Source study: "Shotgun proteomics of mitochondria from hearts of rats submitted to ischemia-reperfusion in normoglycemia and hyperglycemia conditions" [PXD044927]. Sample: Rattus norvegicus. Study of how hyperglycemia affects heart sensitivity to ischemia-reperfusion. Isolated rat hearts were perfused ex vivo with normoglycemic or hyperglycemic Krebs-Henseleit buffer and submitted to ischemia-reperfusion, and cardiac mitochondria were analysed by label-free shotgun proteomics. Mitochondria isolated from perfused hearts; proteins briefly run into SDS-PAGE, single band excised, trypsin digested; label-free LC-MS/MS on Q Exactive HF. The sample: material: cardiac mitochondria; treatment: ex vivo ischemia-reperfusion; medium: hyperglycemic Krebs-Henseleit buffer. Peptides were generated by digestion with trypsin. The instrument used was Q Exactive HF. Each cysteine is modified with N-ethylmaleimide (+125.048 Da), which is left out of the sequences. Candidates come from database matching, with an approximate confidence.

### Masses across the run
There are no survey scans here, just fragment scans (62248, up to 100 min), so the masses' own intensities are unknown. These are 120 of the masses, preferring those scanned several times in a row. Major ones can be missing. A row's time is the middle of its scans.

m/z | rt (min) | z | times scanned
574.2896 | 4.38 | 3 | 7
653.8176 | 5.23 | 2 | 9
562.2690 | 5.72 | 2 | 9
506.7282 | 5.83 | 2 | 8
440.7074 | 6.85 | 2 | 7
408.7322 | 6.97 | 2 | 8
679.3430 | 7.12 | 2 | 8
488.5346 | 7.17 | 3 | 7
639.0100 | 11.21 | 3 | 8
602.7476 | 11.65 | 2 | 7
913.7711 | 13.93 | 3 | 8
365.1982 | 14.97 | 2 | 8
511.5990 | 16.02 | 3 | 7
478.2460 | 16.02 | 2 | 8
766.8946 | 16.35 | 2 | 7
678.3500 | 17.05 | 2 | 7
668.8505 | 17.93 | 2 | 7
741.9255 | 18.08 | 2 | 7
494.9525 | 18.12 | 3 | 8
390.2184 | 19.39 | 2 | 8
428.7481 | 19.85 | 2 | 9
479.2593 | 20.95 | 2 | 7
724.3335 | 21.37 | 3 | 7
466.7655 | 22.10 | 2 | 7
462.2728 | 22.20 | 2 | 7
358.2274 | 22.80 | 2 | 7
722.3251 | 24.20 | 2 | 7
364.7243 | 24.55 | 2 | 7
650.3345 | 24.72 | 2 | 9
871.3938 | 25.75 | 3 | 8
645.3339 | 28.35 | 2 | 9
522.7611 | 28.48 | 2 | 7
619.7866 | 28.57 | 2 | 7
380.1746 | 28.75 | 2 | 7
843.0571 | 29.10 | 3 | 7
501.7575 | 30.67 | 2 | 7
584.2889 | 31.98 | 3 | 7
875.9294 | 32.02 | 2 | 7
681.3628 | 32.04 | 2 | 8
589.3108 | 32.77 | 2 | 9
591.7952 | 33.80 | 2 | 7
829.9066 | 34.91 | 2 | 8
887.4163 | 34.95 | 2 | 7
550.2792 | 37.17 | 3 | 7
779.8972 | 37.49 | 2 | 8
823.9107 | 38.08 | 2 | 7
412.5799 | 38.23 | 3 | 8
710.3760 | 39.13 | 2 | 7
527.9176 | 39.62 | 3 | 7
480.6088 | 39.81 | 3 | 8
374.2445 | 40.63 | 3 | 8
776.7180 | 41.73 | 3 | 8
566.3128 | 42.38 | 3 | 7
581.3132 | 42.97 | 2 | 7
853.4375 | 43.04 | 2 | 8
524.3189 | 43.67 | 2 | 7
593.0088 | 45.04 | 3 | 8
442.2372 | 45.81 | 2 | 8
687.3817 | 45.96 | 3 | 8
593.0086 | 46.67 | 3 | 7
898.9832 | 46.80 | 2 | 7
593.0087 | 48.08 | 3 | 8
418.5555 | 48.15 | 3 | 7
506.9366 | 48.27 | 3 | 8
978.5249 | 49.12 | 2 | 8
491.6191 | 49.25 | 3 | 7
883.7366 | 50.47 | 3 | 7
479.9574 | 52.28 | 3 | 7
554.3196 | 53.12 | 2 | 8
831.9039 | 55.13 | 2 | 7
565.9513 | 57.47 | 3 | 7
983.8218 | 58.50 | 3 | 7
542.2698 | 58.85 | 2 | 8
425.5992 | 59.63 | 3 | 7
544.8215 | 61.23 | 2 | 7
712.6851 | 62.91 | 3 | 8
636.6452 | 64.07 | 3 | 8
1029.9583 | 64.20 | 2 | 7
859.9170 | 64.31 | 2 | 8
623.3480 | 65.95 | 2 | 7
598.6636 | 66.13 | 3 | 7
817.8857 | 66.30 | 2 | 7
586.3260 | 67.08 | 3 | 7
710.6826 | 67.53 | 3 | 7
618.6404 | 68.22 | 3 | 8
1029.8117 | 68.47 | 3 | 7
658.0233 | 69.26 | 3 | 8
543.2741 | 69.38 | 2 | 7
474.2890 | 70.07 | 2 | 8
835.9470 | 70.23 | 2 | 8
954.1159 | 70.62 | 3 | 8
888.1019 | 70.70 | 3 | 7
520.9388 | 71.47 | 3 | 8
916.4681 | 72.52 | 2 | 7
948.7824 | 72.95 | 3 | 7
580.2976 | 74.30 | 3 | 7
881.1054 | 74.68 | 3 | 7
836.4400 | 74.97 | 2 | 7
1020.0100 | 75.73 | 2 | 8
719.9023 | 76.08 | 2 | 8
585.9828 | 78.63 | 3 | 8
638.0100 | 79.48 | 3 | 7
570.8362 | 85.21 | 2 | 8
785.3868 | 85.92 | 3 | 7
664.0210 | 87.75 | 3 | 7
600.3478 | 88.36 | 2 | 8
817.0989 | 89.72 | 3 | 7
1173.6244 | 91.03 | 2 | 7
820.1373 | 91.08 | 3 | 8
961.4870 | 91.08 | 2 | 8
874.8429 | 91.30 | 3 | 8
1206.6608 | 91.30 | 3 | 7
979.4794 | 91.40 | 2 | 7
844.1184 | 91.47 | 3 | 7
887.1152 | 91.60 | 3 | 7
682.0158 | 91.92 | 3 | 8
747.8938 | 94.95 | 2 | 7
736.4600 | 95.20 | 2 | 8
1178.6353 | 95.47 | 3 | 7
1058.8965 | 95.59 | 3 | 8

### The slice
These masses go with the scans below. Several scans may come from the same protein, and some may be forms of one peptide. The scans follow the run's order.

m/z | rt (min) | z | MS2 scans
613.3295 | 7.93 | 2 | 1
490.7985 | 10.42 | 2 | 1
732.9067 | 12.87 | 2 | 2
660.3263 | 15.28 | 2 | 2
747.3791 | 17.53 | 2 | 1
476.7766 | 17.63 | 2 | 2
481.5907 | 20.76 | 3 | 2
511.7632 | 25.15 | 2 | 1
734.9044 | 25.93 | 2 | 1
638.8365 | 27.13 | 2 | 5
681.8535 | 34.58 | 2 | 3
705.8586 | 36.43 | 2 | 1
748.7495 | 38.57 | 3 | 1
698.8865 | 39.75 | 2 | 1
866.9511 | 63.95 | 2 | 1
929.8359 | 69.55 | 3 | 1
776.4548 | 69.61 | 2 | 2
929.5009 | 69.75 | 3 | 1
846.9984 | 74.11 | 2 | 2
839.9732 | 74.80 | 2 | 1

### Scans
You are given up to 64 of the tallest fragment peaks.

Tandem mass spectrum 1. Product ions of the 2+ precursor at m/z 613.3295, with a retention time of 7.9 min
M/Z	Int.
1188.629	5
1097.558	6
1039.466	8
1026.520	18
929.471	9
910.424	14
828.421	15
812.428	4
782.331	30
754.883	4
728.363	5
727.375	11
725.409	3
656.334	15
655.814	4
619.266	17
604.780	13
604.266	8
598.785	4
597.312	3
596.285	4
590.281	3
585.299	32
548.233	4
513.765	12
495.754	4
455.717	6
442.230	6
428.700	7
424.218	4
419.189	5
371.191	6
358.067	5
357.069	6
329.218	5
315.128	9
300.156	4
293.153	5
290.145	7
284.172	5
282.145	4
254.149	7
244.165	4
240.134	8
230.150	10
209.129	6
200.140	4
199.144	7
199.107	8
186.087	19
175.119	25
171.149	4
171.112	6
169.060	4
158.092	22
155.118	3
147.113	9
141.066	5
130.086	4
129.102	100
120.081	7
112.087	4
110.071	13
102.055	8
Match: KAPTTAAPPSER (confidence 99%)
Protein: Nascent polypeptide associated complex subunit alpha (Naca, M0R9L0)
What each peak is: 102.055 -> imm. E, 112.087 -> imm. R-NH3, 158.092 -> y1-NH3, 175.119 -> y1, 200.140 -> b2, 240.134 -> internal AAP, 282.145 -> internal PPS, 300.156 -> internal PTT, 371.191 -> internal APTT, 442.230 -> internal PTTAA, 513.765 -> y10^2+, 585.299 -> y5, 656.334 -> y6, 727.375 -> y7, 828.421 -> y8, 929.471 -> y9, 1026.520 -> y10, 1097.558 -> y11
Looks chimeric with: NAEKYAEEDR (2+), giving 186.087 -> b2, 290.145 -> y2, 315.128 -> b3, 419.189 -> y3, 548.233 -> y4, 619.266 -> y5, 782.331 -> y6, 910.424 -> y7, 1039.466 -> y8

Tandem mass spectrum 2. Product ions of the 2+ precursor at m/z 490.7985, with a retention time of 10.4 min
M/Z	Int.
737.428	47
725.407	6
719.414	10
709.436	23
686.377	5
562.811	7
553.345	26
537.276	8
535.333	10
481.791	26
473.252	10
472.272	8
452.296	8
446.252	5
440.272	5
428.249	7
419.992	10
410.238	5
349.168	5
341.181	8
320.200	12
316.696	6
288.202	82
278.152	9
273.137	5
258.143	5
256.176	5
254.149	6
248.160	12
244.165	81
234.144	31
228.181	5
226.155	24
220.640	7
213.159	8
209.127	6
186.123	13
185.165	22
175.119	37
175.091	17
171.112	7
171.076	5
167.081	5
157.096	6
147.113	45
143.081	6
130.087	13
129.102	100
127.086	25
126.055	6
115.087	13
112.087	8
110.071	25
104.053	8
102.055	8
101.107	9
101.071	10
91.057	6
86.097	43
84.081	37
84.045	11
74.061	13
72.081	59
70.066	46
Match: RVPVTPSPK (confidence 99%)
Protein: Nascent polypeptide associated complex subunit alpha (Naca, M0R9L0)
What each peak is: 70.066 -> imm. P, 72.081 -> imm. V, 74.061 -> imm. T, 84.081 -> imm. K-NH3, 101.107 -> imm. K, 112.087 -> imm. R-NH3, 129.102 -> y1-H2O, 130.087 -> y1-NH3, 147.113 -> y1, 226.155 -> y2-H2O, 228.181 -> a2, 244.165 -> y2, 256.176 -> b2, 316.696 -> b6-H2O^2+, 410.238 -> y4-H2O, 428.249 -> y4, 452.296 -> b4, 481.791 -> p-H2O^2+, 535.333 -> b5-H2O, 553.345 -> b5, 709.436 -> a7, 719.414 -> b7-H2O, 737.428 -> b7

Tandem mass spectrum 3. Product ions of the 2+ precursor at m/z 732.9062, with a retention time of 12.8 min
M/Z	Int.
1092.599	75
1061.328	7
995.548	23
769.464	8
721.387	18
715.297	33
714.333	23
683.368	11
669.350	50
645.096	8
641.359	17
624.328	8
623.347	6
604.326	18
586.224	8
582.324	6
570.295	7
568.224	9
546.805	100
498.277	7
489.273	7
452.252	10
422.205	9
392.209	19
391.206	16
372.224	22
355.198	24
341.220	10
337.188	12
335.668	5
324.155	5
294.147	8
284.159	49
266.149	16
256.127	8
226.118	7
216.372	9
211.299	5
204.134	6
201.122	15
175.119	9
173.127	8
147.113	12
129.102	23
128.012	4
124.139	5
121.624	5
Match: VTTAPPEKPATPQK (confidence 99%)
Protein: Nascent polypeptide associated complex subunit alpha (Naca, M0R9L0)
What each peak is: 129.102 -> y1-H2O, 147.113 -> y1, 173.127 -> a2, 201.122 -> b2, 226.118 -> internal PQ, 266.149 -> internal APP, 284.159 -> b3-H2O, 324.155 -> internal PPE, 355.198 -> b4-H2O, 372.224 -> y3, 452.252 -> b5-H2O, 489.273 -> y9-H2O^2+, 498.277 -> y9^2+, 546.805 -> y10^2+, 582.324 -> y11^2+, 623.347 -> y6-H2O, 624.328 -> y6-NH3, 641.359 -> y6, 683.368 -> y13^2+, 769.464 -> y7, 995.548 -> y9, 1092.599 -> y10

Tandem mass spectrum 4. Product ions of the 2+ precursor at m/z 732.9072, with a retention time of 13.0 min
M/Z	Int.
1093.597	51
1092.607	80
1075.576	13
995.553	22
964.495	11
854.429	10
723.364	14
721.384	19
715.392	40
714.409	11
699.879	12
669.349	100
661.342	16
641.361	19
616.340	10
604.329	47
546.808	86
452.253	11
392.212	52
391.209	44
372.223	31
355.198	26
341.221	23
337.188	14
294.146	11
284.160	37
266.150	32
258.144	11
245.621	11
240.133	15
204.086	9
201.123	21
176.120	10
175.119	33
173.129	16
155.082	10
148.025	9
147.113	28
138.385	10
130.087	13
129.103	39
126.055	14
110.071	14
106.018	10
The same precursor as scan 3 and at about the same time. The peaks in common include that scan's b2, y1, y3, y6, y9, y10 and y10^2+.
Match: VTTAPPEKPATPQK (confidence 90%)
Protein: Nascent polypeptide associated complex subunit alpha (Naca, M0R9L0)
What each peak is: 129.103 -> y1-H2O, 130.087 -> y1-NH3, 147.113 -> y1, 173.129 -> a2, 201.123 -> b2, 258.144 -> y2-NH3, 266.150 -> internal APP, 284.160 -> b3-H2O, 355.198 -> b4-H2O, 372.223 -> y3, 452.253 -> b5-H2O, 546.808 -> y10^2+, 641.361 -> y6, 995.553 -> y9, 1075.576 -> b11-H2O, 1092.607 -> y10, 1093.597 -> b11

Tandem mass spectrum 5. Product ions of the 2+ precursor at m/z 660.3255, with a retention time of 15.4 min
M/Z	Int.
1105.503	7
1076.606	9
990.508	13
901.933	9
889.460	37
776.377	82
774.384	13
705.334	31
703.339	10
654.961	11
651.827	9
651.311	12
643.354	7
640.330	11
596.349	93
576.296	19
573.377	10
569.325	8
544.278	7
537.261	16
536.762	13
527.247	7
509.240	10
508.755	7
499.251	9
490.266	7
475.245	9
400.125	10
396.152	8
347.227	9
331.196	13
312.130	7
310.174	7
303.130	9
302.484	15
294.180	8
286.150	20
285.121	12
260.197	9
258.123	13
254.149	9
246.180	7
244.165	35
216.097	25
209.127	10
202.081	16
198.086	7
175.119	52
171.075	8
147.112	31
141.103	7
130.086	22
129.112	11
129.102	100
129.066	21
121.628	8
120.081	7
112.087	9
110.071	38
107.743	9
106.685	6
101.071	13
Match: GASNTLAESSASPK (confidence 99%)
Protein: Nascent polypeptide associated complex subunit alpha (Naca, M0R9L0)
What each peak is: 101.071 -> a2, 129.066 -> b2, 129.102 -> y1-H2O, 130.086 -> y1-NH3, 147.112 -> y1, 198.086 -> b3-H2O, 216.097 -> b3, 244.165 -> y2, 285.121 -> internal SNT-H2O, 303.130 -> internal SNT, 312.130 -> b4-H2O, 331.196 -> y3, 527.247 -> b6-NH3, 544.278 -> b6, 576.296 -> y6, 651.311 -> p-H2O^2+, 705.334 -> y7, 776.377 -> y8, 889.460 -> y9, 990.508 -> y10

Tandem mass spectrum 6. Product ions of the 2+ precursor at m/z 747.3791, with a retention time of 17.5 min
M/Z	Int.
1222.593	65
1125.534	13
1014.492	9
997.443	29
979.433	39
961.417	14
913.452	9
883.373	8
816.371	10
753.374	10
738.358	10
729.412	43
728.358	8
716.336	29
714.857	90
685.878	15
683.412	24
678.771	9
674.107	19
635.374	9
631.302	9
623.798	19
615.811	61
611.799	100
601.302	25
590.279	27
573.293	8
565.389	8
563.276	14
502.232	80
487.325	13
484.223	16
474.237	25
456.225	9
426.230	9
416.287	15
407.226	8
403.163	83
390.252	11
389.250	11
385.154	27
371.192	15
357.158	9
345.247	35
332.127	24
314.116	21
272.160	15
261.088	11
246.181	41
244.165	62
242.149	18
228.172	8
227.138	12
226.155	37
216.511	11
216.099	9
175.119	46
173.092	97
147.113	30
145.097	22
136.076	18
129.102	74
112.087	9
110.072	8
Match: TAVPKEDSATSYPK (confidence 99%)
Protein: Nascent polypeptide associated complex subunit alpha (Naca, M0R9L0)
What each peak is: 129.102 -> y1-H2O, 136.076 -> imm. Y, 145.097 -> a2, 147.113 -> y1, 173.092 -> b2, 226.155 -> y2-H2O, 227.138 -> y2-NH3, 244.165 -> y2, 272.160 -> b3, 371.192 -> b7^2+, 407.226 -> y3, 563.276 -> y10^2+, 611.799 -> y11^2+, 753.374 -> y7, 979.433 -> y9-H2O, 997.443 -> y9, 1125.534 -> y10, 1222.593 -> y11

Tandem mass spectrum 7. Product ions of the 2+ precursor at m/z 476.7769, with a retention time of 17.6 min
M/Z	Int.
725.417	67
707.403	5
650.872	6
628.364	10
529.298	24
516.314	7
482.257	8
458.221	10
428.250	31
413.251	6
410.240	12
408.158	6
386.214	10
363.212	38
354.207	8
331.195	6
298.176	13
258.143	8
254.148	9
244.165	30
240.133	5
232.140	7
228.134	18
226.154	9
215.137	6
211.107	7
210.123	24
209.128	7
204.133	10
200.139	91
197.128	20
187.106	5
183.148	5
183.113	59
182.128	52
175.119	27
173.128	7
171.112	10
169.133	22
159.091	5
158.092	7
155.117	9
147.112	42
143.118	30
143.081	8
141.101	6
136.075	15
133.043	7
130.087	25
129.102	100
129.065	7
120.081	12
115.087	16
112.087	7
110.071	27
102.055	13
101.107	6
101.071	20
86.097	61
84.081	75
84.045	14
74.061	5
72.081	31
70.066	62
Match: QVPVTPSPK (confidence 99%)
Protein: Nascent polypeptide associated complex subunit alpha (Naca, M0R9L0)
What each peak is: 70.066 -> imm. P, 72.081 -> imm. V, 74.061 -> imm. T, 84.045 -> imm. Q-NH3, 84.081 -> imm. K-NH3, 101.071 -> a1, 101.107 -> imm. K, 129.102 -> y1-H2O, 130.087 -> y1-NH3, 147.112 -> y1, 169.133 -> internal VP-CO, 197.128 -> internal VP, 200.139 -> a2, 210.123 -> b2-H2O, 211.107 -> b2-NH3, 226.154 -> y2-H2O, 228.134 -> b2, 244.165 -> y2, 298.176 -> internal PVT, 331.195 -> y3, 354.207 -> y7-H2O^2+, 363.212 -> y7^2+, 410.240 -> y4-H2O, 428.250 -> y4, 482.257 -> internal PVTPS, 529.298 -> y5, 628.364 -> y6, 707.403 -> y7-H2O, 725.417 -> y7

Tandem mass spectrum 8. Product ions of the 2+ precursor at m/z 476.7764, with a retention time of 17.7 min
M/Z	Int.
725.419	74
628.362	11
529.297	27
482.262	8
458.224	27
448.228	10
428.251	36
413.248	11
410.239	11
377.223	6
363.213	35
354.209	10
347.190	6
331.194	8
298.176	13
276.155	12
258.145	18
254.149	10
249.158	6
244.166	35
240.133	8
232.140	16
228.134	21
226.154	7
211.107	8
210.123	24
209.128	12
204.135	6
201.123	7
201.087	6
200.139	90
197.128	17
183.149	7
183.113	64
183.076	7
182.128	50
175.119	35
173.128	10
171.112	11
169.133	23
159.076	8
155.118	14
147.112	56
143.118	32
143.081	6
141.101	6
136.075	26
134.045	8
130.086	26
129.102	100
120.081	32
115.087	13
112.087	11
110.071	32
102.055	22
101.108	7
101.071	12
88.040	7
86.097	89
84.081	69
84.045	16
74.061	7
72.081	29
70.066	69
Same precursor as scan 7 and at about the same time. Shared peaks include scan 7's y1, y2, y3, y4, y5, y6, y7 and y7^2+.
Match: QVPVTPSPK (confidence 99%)
Protein: Nascent polypeptide associated complex subunit alpha (Naca, M0R9L0)
What each peak is: 70.066 -> imm. P, 72.081 -> imm. V, 74.061 -> imm. T, 84.045 -> imm. Q-NH3, 84.081 -> imm. K-NH3, 101.071 -> a1, 101.108 -> imm. K, 129.102 -> y1-H2O, 130.086 -> y1-NH3, 147.112 -> y1, 200.139 -> a2, 210.123 -> b2-H2O, 211.107 -> b2-NH3, 226.154 -> y2-H2O, 228.134 -> b2, 244.166 -> y2, 298.176 -> internal PVT, 331.194 -> y3, 354.209 -> y7-H2O^2+, 363.213 -> y7^2+, 410.239 -> y4-H2O, 428.251 -> y4, 482.262 -> internal PVTPS, 529.297 -> y5, 628.362 -> y6, 725.419 -> y7

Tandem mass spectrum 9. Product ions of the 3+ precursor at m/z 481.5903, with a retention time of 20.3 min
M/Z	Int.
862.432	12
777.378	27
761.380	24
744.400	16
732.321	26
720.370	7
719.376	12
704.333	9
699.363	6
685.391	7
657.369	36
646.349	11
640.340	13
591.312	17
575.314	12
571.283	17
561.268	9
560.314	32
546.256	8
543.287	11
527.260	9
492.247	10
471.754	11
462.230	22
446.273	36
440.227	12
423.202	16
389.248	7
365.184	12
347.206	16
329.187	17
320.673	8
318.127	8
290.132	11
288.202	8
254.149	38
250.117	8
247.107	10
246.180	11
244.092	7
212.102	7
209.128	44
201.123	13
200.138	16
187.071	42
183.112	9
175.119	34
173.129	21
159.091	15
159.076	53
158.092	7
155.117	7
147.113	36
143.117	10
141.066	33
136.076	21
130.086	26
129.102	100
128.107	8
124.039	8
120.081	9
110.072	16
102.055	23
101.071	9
Match: no reliable match

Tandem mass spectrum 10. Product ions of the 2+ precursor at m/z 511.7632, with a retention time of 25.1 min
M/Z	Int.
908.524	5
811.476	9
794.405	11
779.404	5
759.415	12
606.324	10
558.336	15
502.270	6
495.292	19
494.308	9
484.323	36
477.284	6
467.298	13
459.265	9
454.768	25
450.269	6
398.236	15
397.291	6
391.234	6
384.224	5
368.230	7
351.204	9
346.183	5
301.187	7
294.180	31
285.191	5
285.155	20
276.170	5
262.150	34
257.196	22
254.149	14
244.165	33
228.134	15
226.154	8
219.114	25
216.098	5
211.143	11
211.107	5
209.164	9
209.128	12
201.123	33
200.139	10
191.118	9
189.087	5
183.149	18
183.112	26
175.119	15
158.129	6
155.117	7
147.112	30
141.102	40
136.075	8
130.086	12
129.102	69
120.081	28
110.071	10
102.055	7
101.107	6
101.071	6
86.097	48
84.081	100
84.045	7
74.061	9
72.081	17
Match: EVSTSQFPK (confidence 99%)
Protein: Nascent polypeptide associated complex subunit alpha (Naca, M0R9L0)
What each peak is: 72.081 -> imm. V, 74.061 -> imm. T, 84.045 -> imm. E-H2O, 84.081 -> imm. K-NH3, 101.071 -> imm. Q, 101.107 -> imm. K, 102.055 -> a1, 120.081 -> imm. F, 129.102 -> y1-H2O, 130.086 -> y1-NH3, 147.112 -> y1, 201.123 -> a2, 211.107 -> b2-H2O, 226.154 -> y2-H2O, 244.165 -> y2, 391.234 -> y3, 502.270 -> y4-NH3, 606.324 -> y5, 794.405 -> y7

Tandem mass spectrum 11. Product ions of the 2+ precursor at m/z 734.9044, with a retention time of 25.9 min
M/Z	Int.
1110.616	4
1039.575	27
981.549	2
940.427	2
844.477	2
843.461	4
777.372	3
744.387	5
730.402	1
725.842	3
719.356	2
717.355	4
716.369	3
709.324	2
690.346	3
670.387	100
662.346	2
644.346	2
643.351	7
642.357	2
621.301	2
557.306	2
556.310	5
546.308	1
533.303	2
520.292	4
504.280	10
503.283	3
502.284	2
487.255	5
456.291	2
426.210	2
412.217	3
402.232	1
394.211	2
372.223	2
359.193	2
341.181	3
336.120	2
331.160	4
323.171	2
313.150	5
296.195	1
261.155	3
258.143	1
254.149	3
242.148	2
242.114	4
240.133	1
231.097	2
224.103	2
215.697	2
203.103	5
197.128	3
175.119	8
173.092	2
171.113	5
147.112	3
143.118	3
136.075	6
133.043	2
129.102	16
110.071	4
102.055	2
Match: VASTAPVVTSPSPQK (confidence 99%)
Protein: Nascent polypeptide associated complex subunit alpha (Naca, M0R9L0)
What each peak is: 129.102 -> y1-H2O, 143.118 -> a2, 147.112 -> y1, 171.113 -> b2, 240.133 -> b3-H2O, 258.143 -> b3, 296.195 -> internal PVV, 313.150 -> internal SPQ, 331.160 -> internal ASTA, 341.181 -> b4-H2O, 359.193 -> b4, 372.223 -> y3, 412.217 -> b5-H2O, 520.292 -> y10^2+, 556.310 -> y5, 643.351 -> y6, 744.387 -> y7, 843.461 -> y8, 1039.575 -> y10, 1110.616 -> y11

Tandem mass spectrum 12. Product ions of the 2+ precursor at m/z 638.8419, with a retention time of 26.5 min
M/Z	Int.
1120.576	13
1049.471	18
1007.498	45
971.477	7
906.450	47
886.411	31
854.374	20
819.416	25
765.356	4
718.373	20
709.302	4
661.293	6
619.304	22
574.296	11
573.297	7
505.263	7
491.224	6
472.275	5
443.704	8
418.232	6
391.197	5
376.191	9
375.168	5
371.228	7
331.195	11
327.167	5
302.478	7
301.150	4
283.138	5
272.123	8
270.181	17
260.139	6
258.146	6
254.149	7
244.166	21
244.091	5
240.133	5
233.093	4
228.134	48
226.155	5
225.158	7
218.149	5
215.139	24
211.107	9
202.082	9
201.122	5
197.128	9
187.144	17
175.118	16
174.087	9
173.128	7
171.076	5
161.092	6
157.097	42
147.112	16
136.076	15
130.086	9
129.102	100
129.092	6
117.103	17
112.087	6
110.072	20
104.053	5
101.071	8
Match: GVLTSTVNSSSPK (confidence 99%)
Protein: Nascent polypeptide associated complex subunit alpha (Naca, M0R9L0)
What each peak is: 129.102 -> a2, 130.086 -> y1-NH3, 147.112 -> y1, 157.097 -> b2, 173.128 -> internal TV-CO, 174.087 -> internal NS-CO, 187.144 -> internal LT-CO, 197.128 -> internal LT-H2O, 201.122 -> internal TV, 202.082 -> internal NS, 215.139 -> internal LT, 226.155 -> y2-H2O, 244.166 -> y2, 270.181 -> b3, 272.123 -> internal SSP, 301.150 -> y6-H2O^2+, 331.195 -> y3, 371.228 -> b4, 418.232 -> y4, 505.263 -> y5, 619.304 -> y6, 718.373 -> y7, 819.416 -> y8, 906.450 -> y9, 1007.498 -> y10, 1120.576 -> y11

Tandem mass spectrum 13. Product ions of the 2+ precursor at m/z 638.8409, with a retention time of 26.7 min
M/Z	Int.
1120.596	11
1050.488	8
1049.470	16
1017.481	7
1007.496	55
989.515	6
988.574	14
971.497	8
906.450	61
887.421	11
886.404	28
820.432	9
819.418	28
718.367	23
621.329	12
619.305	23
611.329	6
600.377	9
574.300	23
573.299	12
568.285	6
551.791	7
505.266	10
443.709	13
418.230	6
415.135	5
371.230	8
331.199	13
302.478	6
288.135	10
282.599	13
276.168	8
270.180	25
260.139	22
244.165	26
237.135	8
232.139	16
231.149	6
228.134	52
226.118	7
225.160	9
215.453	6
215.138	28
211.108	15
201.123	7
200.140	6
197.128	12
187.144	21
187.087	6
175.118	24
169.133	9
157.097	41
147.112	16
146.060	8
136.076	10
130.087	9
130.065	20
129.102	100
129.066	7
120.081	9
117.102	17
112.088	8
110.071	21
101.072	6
Same precursor as scan 12 and at about the same time. The peaks in common include scan 12's y4, y5, y6, y7, y8, y9, y10 and y11.
Match: GVLTSTVNSSSPK (confidence 99%)
Protein: Nascent polypeptide associated complex subunit alpha (Naca, M0R9L0)
What each peak is: 129.102 -> a2, 130.087 -> y1-NH3, 147.112 -> y1, 157.097 -> b2, 187.144 -> internal LT-CO, 197.128 -> internal LT-H2O, 201.123 -> internal TV, 215.138 -> internal LT, 244.165 -> y2, 270.180 -> b3, 331.199 -> y3, 371.230 -> b4, 418.230 -> y4, 505.266 -> y5, 551.791 -> y11-H2O^2+, 619.305 -> y6, 718.367 -> y7, 819.418 -> y8, 906.450 -> y9, 1007.496 -> y10, 1120.596 -> y11

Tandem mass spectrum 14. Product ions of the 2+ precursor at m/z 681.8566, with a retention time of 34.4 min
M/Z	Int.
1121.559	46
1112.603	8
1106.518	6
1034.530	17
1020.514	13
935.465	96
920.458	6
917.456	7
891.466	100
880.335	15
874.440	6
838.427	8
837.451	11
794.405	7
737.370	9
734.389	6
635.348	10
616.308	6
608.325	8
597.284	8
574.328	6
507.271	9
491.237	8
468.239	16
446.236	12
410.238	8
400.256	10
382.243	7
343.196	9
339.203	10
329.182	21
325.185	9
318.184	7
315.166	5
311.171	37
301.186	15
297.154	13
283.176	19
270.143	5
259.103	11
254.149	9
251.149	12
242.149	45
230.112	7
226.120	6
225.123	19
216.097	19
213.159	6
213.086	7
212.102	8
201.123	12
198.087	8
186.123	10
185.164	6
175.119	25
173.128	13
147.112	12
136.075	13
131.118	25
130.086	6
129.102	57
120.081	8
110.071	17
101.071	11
Match: GASIVPTETSVSSK (confidence 99%)
Protein: Nascent polypeptide associated complex subunit alpha (Naca, M0R9L0)
What each peak is: 101.071 -> a2, 129.102 -> y1-H2O, 130.086 -> y1-NH3, 147.112 -> y1, 198.087 -> b3-H2O, 216.097 -> b3, 301.186 -> a4, 311.171 -> b4-H2O, 329.182 -> b4, 410.238 -> b5-H2O, 468.239 -> y9^2+, 507.271 -> y5, 608.325 -> y6, 737.370 -> y7, 838.427 -> y8, 917.456 -> y9-H2O, 935.465 -> y9, 1034.530 -> y10

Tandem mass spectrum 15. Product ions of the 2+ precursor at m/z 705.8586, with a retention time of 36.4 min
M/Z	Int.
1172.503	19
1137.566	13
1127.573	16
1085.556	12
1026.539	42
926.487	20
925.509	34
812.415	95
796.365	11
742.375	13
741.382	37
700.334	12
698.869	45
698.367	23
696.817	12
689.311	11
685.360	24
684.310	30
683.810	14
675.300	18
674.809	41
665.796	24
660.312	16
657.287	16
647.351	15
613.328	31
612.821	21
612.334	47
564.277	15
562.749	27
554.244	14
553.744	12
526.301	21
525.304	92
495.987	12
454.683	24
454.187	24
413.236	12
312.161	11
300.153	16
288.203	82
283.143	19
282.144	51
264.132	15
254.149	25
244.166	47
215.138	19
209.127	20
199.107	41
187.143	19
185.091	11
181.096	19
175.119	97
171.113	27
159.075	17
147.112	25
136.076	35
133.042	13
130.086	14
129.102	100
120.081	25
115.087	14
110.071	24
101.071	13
Match: DAPTTLAESPPSPK (confidence 99%)
Protein: Nascent polypeptide associated complex subunit alpha (Naca, M0R9L0)
What each peak is: 129.102 -> y1-H2O, 130.086 -> y1-NH3, 147.112 -> y1, 159.075 -> a2, 244.166 -> y2, 264.132 -> internal SPP-H2O, 282.144 -> internal SPP, 300.153 -> internal PTT, 525.304 -> y5, 612.334 -> y6, 612.821 -> y12^2+, 613.328 -> y12^2+ 13C, 741.382 -> y7, 812.415 -> y8, 925.509 -> y9, 1026.539 -> y10, 1127.573 -> y11

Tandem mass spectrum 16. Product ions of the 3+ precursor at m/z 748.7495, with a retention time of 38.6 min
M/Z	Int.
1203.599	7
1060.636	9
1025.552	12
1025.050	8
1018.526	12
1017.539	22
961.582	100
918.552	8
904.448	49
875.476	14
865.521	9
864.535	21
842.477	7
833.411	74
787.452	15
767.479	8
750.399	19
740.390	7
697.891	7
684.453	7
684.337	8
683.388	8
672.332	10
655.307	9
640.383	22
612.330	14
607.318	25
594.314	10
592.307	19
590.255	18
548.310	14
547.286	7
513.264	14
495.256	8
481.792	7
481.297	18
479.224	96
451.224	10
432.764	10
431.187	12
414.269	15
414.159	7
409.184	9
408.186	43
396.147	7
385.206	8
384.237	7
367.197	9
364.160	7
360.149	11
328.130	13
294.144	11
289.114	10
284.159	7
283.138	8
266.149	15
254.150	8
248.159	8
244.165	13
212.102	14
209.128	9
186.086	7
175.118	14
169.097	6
Match: SSNAALQPSVTQVPPPQKPGLK (confidence 90%)
Protein: Nascent polypeptide associated complex subunit alpha (Naca, M0R9L0)
What each peak is: 266.149 -> internal PSV-H2O, 284.159 -> internal PSV, 289.114 -> b3, 360.149 -> b4, 384.237 -> y7^2+, 385.206 -> internal PSVT, 414.159 -> b5-NH3, 414.269 -> y4, 431.187 -> b5, 432.764 -> y8^2+, 481.297 -> y9^2+, 513.264 -> internal PSVTQ, 612.330 -> internal PSVTQV, 655.307 -> b7-NH3, 672.332 -> b7, 767.479 -> y7, 842.477 -> y16-NH3^2+, 864.535 -> y8, 961.582 -> y9, 1060.636 -> y10

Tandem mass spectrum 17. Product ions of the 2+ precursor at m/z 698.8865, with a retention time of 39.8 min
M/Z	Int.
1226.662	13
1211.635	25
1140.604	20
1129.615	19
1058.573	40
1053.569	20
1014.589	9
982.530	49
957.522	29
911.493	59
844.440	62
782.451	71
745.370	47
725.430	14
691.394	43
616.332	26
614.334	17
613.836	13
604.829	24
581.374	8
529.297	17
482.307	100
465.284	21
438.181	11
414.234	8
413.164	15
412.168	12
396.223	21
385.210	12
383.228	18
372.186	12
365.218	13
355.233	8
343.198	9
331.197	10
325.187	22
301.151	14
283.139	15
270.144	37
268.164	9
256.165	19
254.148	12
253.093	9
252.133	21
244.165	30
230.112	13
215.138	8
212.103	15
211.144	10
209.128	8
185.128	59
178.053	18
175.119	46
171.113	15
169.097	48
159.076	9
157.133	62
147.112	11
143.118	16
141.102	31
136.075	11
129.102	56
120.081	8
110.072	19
Match: VAPATLVESPTSPK (confidence 99%)
Protein: Nascent polypeptide associated complex subunit alpha (Naca, M0R9L0)
What each peak is: 129.102 -> y1-H2O, 143.118 -> a2, 147.112 -> y1, 171.113 -> b2, 244.165 -> y2, 252.133 -> internal PAT-H2O, 268.164 -> b3, 270.144 -> internal PAT, 331.197 -> y3, 383.228 -> internal PATL, 414.234 -> y4-H2O, 529.297 -> y5, 604.829 -> y12-H2O^2+, 613.836 -> y12^2+, 614.334 -> y12^2+ 13C, 616.332 -> y6, 745.370 -> y7, 844.440 -> y8, 957.522 -> y9, 1058.573 -> y10, 1129.615 -> y11, 1226.662 -> y12
Looks chimeric with: AIASAAEGGSVPPIR (2+), giving 175.119 -> y1, 185.128 -> b2, 256.165 -> b3, 343.198 -> b4, 482.307 -> y4, 581.374 -> y5, 725.430 -> y7, 782.451 -> y8, 911.493 -> y9, 982.530 -> y10, 1053.569 -> y11, 1140.604 -> y12, 1211.635 -> y13

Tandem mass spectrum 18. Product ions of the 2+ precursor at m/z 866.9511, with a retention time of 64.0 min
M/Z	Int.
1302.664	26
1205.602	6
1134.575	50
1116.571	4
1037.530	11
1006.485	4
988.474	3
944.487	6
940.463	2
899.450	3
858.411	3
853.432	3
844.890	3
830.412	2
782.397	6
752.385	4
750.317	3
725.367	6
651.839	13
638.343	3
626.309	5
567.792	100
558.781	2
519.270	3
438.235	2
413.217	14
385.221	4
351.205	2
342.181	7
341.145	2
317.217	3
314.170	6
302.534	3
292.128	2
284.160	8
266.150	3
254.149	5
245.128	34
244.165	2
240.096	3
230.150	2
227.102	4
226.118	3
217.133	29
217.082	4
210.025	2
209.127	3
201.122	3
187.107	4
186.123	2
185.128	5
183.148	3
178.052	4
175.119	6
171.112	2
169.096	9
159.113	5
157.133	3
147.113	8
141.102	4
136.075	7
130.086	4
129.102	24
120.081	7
Match: SVPFPAPPSAGVSFSSAK (confidence 99%)
Protein: Nascent polypeptide associated complex subunit alpha (Naca, M0R9L0)
What each peak is: 120.081 -> imm. F, 129.102 -> y1-H2O, 130.086 -> y1-NH3, 147.113 -> y1, 159.113 -> a2, 169.096 -> b2-H2O, 187.107 -> b2, 201.122 -> y2-NH3, 217.133 -> internal PF-CO, 245.128 -> internal PF, 266.150 -> b3-H2O, 284.160 -> b3, 342.181 -> internal PFP, 413.217 -> b4-H2O, 519.270 -> y11^2+, 558.781 -> y12-H2O^2+, 567.792 -> y12^2+, 626.309 -> y6, 651.839 -> y14^2+, 725.367 -> y15^2+, 782.397 -> y8, 853.432 -> y9, 940.463 -> y10, 1037.530 -> y11, 1116.571 -> y12-H2O, 1134.575 -> y12, 1205.602 -> y13, 1302.664 -> y14

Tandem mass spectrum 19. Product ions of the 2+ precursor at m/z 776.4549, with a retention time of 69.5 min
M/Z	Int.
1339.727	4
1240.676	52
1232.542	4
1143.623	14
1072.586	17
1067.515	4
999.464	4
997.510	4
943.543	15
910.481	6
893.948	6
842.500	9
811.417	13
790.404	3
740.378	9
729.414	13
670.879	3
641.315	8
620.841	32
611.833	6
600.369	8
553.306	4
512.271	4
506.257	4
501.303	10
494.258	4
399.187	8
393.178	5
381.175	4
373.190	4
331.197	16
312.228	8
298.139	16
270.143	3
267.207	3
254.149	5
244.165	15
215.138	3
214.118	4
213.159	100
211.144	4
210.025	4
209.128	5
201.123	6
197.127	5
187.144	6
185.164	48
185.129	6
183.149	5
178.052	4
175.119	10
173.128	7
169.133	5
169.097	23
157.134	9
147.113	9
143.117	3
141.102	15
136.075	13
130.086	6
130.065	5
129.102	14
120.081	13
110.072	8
Match: VLVPAETLEVAVSPK (confidence 99%)
Protein: Nascent polypeptide associated complex subunit alpha (Naca, M0R9L0)
What each peak is: 129.102 -> y1-H2O, 130.086 -> y1-NH3, 141.102 -> internal PA-CO, 147.113 -> y1, 169.097 -> internal PA, 169.133 -> internal VP-CO, 185.164 -> a2, 187.144 -> internal TL-CO, 197.127 -> internal VP, 213.159 -> b2, 215.138 -> internal TL, 244.165 -> y2, 298.139 -> internal PAE, 312.228 -> b3, 331.197 -> y3, 399.187 -> internal PAET, 501.303 -> y5, 512.271 -> internal PAETL, 600.369 -> y6, 611.833 -> y12-H2O^2+, 620.841 -> y12^2+, 641.315 -> internal PAETLE, 729.414 -> y7, 842.500 -> y8, 943.543 -> y9, 1072.586 -> y10, 1143.623 -> y11, 1240.676 -> y12

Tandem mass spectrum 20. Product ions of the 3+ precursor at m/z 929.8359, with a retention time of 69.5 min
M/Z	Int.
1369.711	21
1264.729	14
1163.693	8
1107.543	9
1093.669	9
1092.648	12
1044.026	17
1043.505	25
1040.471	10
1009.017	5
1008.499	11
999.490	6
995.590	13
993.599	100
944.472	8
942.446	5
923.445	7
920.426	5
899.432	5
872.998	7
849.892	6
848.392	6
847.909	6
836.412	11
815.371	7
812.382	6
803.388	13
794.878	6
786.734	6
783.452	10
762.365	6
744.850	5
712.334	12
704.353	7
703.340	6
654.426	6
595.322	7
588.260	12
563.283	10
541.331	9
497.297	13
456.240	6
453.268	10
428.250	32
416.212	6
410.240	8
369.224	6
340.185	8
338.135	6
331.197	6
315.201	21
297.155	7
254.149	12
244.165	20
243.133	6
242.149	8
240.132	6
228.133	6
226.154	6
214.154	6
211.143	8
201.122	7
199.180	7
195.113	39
Match: VSQTGDPKETPPEGVTAVPLEILPSPK isolated at M+1 (confidence 99%)
Protein: Nascent polypeptide associated complex subunit alpha (Naca, M0R9L0)
What each peak is: 195.113 -> internal PP, 201.122 -> internal VT, 211.143 -> internal PL, 226.154 -> y2-H2O, 243.133 -> internal LE, 244.165 -> y2, 297.155 -> b3-H2O, 331.197 -> y3, 340.185 -> internal PLE, 410.240 -> y4-H2O, 416.212 -> b4, 428.250 -> y4, 453.268 -> internal PLEI, 456.240 -> internal PKET, 497.297 -> y9^2+, 541.331 -> y5, 588.260 -> b6, 654.426 -> y6, 703.340 -> b14-H2O^2+, 712.334 -> b14^2+, 783.452 -> y7, 803.388 -> b16-H2O^2+, 812.382 -> b16^2+, 847.909 -> b17^2+, 942.446 -> b9, 993.599 -> y9, 1043.505 -> b10, 1092.648 -> y10, 1163.693 -> y11, 1264.729 -> y12

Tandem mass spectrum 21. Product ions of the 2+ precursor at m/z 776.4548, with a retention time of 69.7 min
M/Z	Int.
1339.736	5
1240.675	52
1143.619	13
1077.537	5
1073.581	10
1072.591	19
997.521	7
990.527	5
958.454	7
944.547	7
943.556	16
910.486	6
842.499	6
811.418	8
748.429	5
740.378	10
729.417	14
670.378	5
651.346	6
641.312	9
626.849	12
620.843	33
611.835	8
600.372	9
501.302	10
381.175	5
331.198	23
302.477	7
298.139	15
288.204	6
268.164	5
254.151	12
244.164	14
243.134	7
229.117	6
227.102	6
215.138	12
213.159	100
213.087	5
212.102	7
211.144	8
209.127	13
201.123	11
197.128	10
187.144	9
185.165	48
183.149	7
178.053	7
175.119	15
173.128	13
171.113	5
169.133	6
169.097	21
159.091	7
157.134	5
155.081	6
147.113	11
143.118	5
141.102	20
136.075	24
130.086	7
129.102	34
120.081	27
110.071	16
The same precursor as scan 19 and at about the same time. Shared peaks include that scan's y6, y7, y8, y9, y10, y11, y12 and y12^2+.
Match: VLVPAETLEVAVSPK (confidence 99%)
Protein: Nascent polypeptide associated complex subunit alpha (Naca, M0R9L0)
What each peak is: 129.102 -> y1-H2O, 130.086 -> y1-NH3, 141.102 -> internal PA-CO, 143.118 -> internal VA-CO, 147.113 -> y1, 169.097 -> internal PA, 169.133 -> internal VP-CO, 171.113 -> internal VA, 185.165 -> a2, 187.144 -> internal TL-CO, 197.128 -> internal VP, 201.123 -> internal EV-CO, 213.159 -> b2, 215.138 -> internal TL, 229.117 -> internal EV, 243.134 -> internal LE, 244.164 -> y2, 268.164 -> internal VPA, 298.139 -> internal PAE, 331.198 -> y3, 501.302 -> y5, 600.372 -> y6, 611.835 -> y12-H2O^2+, 620.843 -> y12^2+, 641.312 -> internal PAETLE, 670.378 -> y13^2+, 729.417 -> y7, 842.499 -> y8, 943.556 -> y9, 1072.591 -> y10, 1143.619 -> y11, 1240.675 -> y12, 1339.736 -> y13

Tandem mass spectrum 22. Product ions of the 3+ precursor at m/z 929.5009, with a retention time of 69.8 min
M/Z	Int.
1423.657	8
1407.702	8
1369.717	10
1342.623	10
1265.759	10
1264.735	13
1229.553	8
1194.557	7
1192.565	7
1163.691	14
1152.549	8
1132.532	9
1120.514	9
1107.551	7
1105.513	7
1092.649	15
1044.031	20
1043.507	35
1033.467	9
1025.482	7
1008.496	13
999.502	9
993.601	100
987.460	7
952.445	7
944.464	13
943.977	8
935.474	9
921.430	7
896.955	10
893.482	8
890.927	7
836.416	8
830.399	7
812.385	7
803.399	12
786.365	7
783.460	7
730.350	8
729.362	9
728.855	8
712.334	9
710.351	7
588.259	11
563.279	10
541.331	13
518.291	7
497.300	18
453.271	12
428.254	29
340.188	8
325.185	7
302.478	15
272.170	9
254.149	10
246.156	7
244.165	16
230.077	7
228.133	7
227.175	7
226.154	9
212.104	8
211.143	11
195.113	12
Match: VSQTGDPKETPPEGVTAVPLEILPSPK (confidence 90%)
Protein: Nascent polypeptide associated complex subunit alpha (Naca, M0R9L0)
What each peak is: 195.113 -> internal PP, 211.143 -> internal PL, 226.154 -> y2-H2O, 227.175 -> internal IL, 244.165 -> y2, 428.254 -> y4, 453.271 -> internal PLEI, 497.300 -> y9^2+, 541.331 -> y5, 588.259 -> b6, 712.334 -> b14^2+, 783.460 -> y7, 803.399 -> b16-H2O^2+, 812.385 -> b16^2+, 993.601 -> y9, 1025.482 -> b10-H2O, 1043.507 -> b10, 1092.649 -> y10, 1163.691 -> y11, 1264.735 -> y12, 1423.657 -> b14

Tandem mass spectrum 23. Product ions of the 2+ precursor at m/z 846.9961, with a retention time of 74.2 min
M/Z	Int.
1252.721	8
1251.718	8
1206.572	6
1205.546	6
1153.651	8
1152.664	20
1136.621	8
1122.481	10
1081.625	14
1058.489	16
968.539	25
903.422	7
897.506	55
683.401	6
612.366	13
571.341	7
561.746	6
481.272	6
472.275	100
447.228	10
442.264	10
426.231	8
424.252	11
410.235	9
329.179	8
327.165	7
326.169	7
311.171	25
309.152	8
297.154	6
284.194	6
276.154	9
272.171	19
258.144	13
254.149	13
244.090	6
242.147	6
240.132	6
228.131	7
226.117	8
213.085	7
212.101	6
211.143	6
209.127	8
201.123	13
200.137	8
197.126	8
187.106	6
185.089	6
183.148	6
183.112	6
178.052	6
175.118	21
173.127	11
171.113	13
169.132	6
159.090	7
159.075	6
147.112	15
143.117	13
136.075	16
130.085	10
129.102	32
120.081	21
Match: GLLSAVALAPQTVPVEK (confidence 99%)
Protein: Nascent polypeptide associated complex subunit alpha (Naca, M0R9L0)
What each peak is: 129.102 -> y1-H2O, 130.085 -> y1-NH3, 143.117 -> a2, 147.112 -> y1, 159.075 -> internal SA, 169.132 -> internal VP-CO, 171.113 -> b2, 173.127 -> internal LS-CO, 183.112 -> internal LS-H2O, 197.126 -> internal VP, 201.123 -> internal LS, 226.117 -> internal PQ, 242.147 -> internal AVA, 258.144 -> y2-H2O, 276.154 -> y2, 284.194 -> b3, 297.154 -> internal APQ, 309.152 -> internal PQT-H2O, 311.171 -> internal QTV-H2O, 326.169 -> internal PVE, 327.165 -> internal PQT, 329.179 -> internal QTV, 410.235 -> internal LAPQ, 424.252 -> b5-H2O, 426.231 -> internal PQTV, 442.264 -> b5, 472.275 -> y4, 571.341 -> y5, 612.366 -> b7, 897.506 -> y8, 968.539 -> y9, 1081.625 -> y10, 1152.664 -> y11, 1251.718 -> y12, 1252.721 -> y12 13C

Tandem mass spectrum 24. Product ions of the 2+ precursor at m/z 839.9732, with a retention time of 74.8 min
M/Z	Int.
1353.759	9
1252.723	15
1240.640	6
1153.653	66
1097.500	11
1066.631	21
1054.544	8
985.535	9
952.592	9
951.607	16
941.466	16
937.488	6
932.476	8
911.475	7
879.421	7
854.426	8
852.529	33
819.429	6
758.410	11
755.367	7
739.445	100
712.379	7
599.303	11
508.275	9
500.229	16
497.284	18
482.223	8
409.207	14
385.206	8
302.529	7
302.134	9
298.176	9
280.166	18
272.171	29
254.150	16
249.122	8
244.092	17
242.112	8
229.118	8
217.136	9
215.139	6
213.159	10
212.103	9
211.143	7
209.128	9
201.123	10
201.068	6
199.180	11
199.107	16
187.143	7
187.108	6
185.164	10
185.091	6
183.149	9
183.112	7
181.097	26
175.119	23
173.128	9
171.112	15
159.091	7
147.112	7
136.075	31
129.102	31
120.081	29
Match: LDPTVSDVIPATVVPR (confidence 99%)
Protein: Nascent polypeptide associated complex subunit alpha (Naca, M0R9L0)
What each peak is: 175.119 -> y1, 201.123 -> a2, 229.118 -> b2, 272.171 -> y2, 298.176 -> a3, 302.134 -> internal VSD, 385.206 -> internal PTVS, 409.207 -> b4-H2O, 508.275 -> b5-H2O, 599.303 -> internal PTVSDV, 739.445 -> y7, 852.529 -> y8, 1066.631 -> y10, 1153.653 -> y11, 1252.723 -> y12, 1353.759 -> y13

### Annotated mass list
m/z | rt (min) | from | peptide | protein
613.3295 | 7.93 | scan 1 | KAPTTAAPPSER | Naca
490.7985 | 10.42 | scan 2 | RVPVTPSPK | Naca
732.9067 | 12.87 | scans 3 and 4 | VTTAPPEKPATPQK | Naca
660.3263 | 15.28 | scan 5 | GASNTLAESSASPK | Naca
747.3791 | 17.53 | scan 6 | TAVPKEDSATSYPK | Naca
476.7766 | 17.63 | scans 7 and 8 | QVPVTPSPK | Naca
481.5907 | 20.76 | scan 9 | unlabelled | -
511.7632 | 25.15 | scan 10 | EVSTSQFPK | Naca
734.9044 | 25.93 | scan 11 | VASTAPVVTSPSPQK | Naca
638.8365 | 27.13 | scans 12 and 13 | GVLTSTVNSSSPK | Naca
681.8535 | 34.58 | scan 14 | GASIVPTETSVSSK | Naca
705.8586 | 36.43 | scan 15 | DAPTTLAESPPSPK | Naca
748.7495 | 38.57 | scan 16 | SSNAALQPSVTQVPPPQKPGLK | Naca
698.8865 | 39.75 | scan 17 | VAPATLVESPTSPK | Naca
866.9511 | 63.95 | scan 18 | SVPFPAPPSAGVSFSSAK | Naca
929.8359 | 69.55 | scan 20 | VSQTGDPKETPPEGVTAVPLEILPSPK isolated at M+1 | Naca
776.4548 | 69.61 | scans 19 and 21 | VLVPAETLEVAVSPK | Naca
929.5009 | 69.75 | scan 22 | VSQTGDPKETPPEGVTAVPLEILPSPK | Naca
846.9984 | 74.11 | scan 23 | GLLSAVALAPQTVPVEK | Naca
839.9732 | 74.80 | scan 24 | LDPTVSDVIPATVVPR | Naca

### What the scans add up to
- Scans 1, 2, 3, 4, 5, 6, 7, 8, 10, 11, 12, 13, 14, 15, 16, 17, 18, 19, 20, 21, 22, 23 and 24: 18 peptides of Nascent polypeptide associated complex subunit alpha (Naca, M0R9L0). These scans cover residues 381-402, 643-660, 730-743, 773-788, 850-864, 890-898, 931-944, 1162-1175, 1229-1251, 1398-1424, 1434-1482, 1491-1505, 1682-1694 and 1807-1823 of its 2163 residues.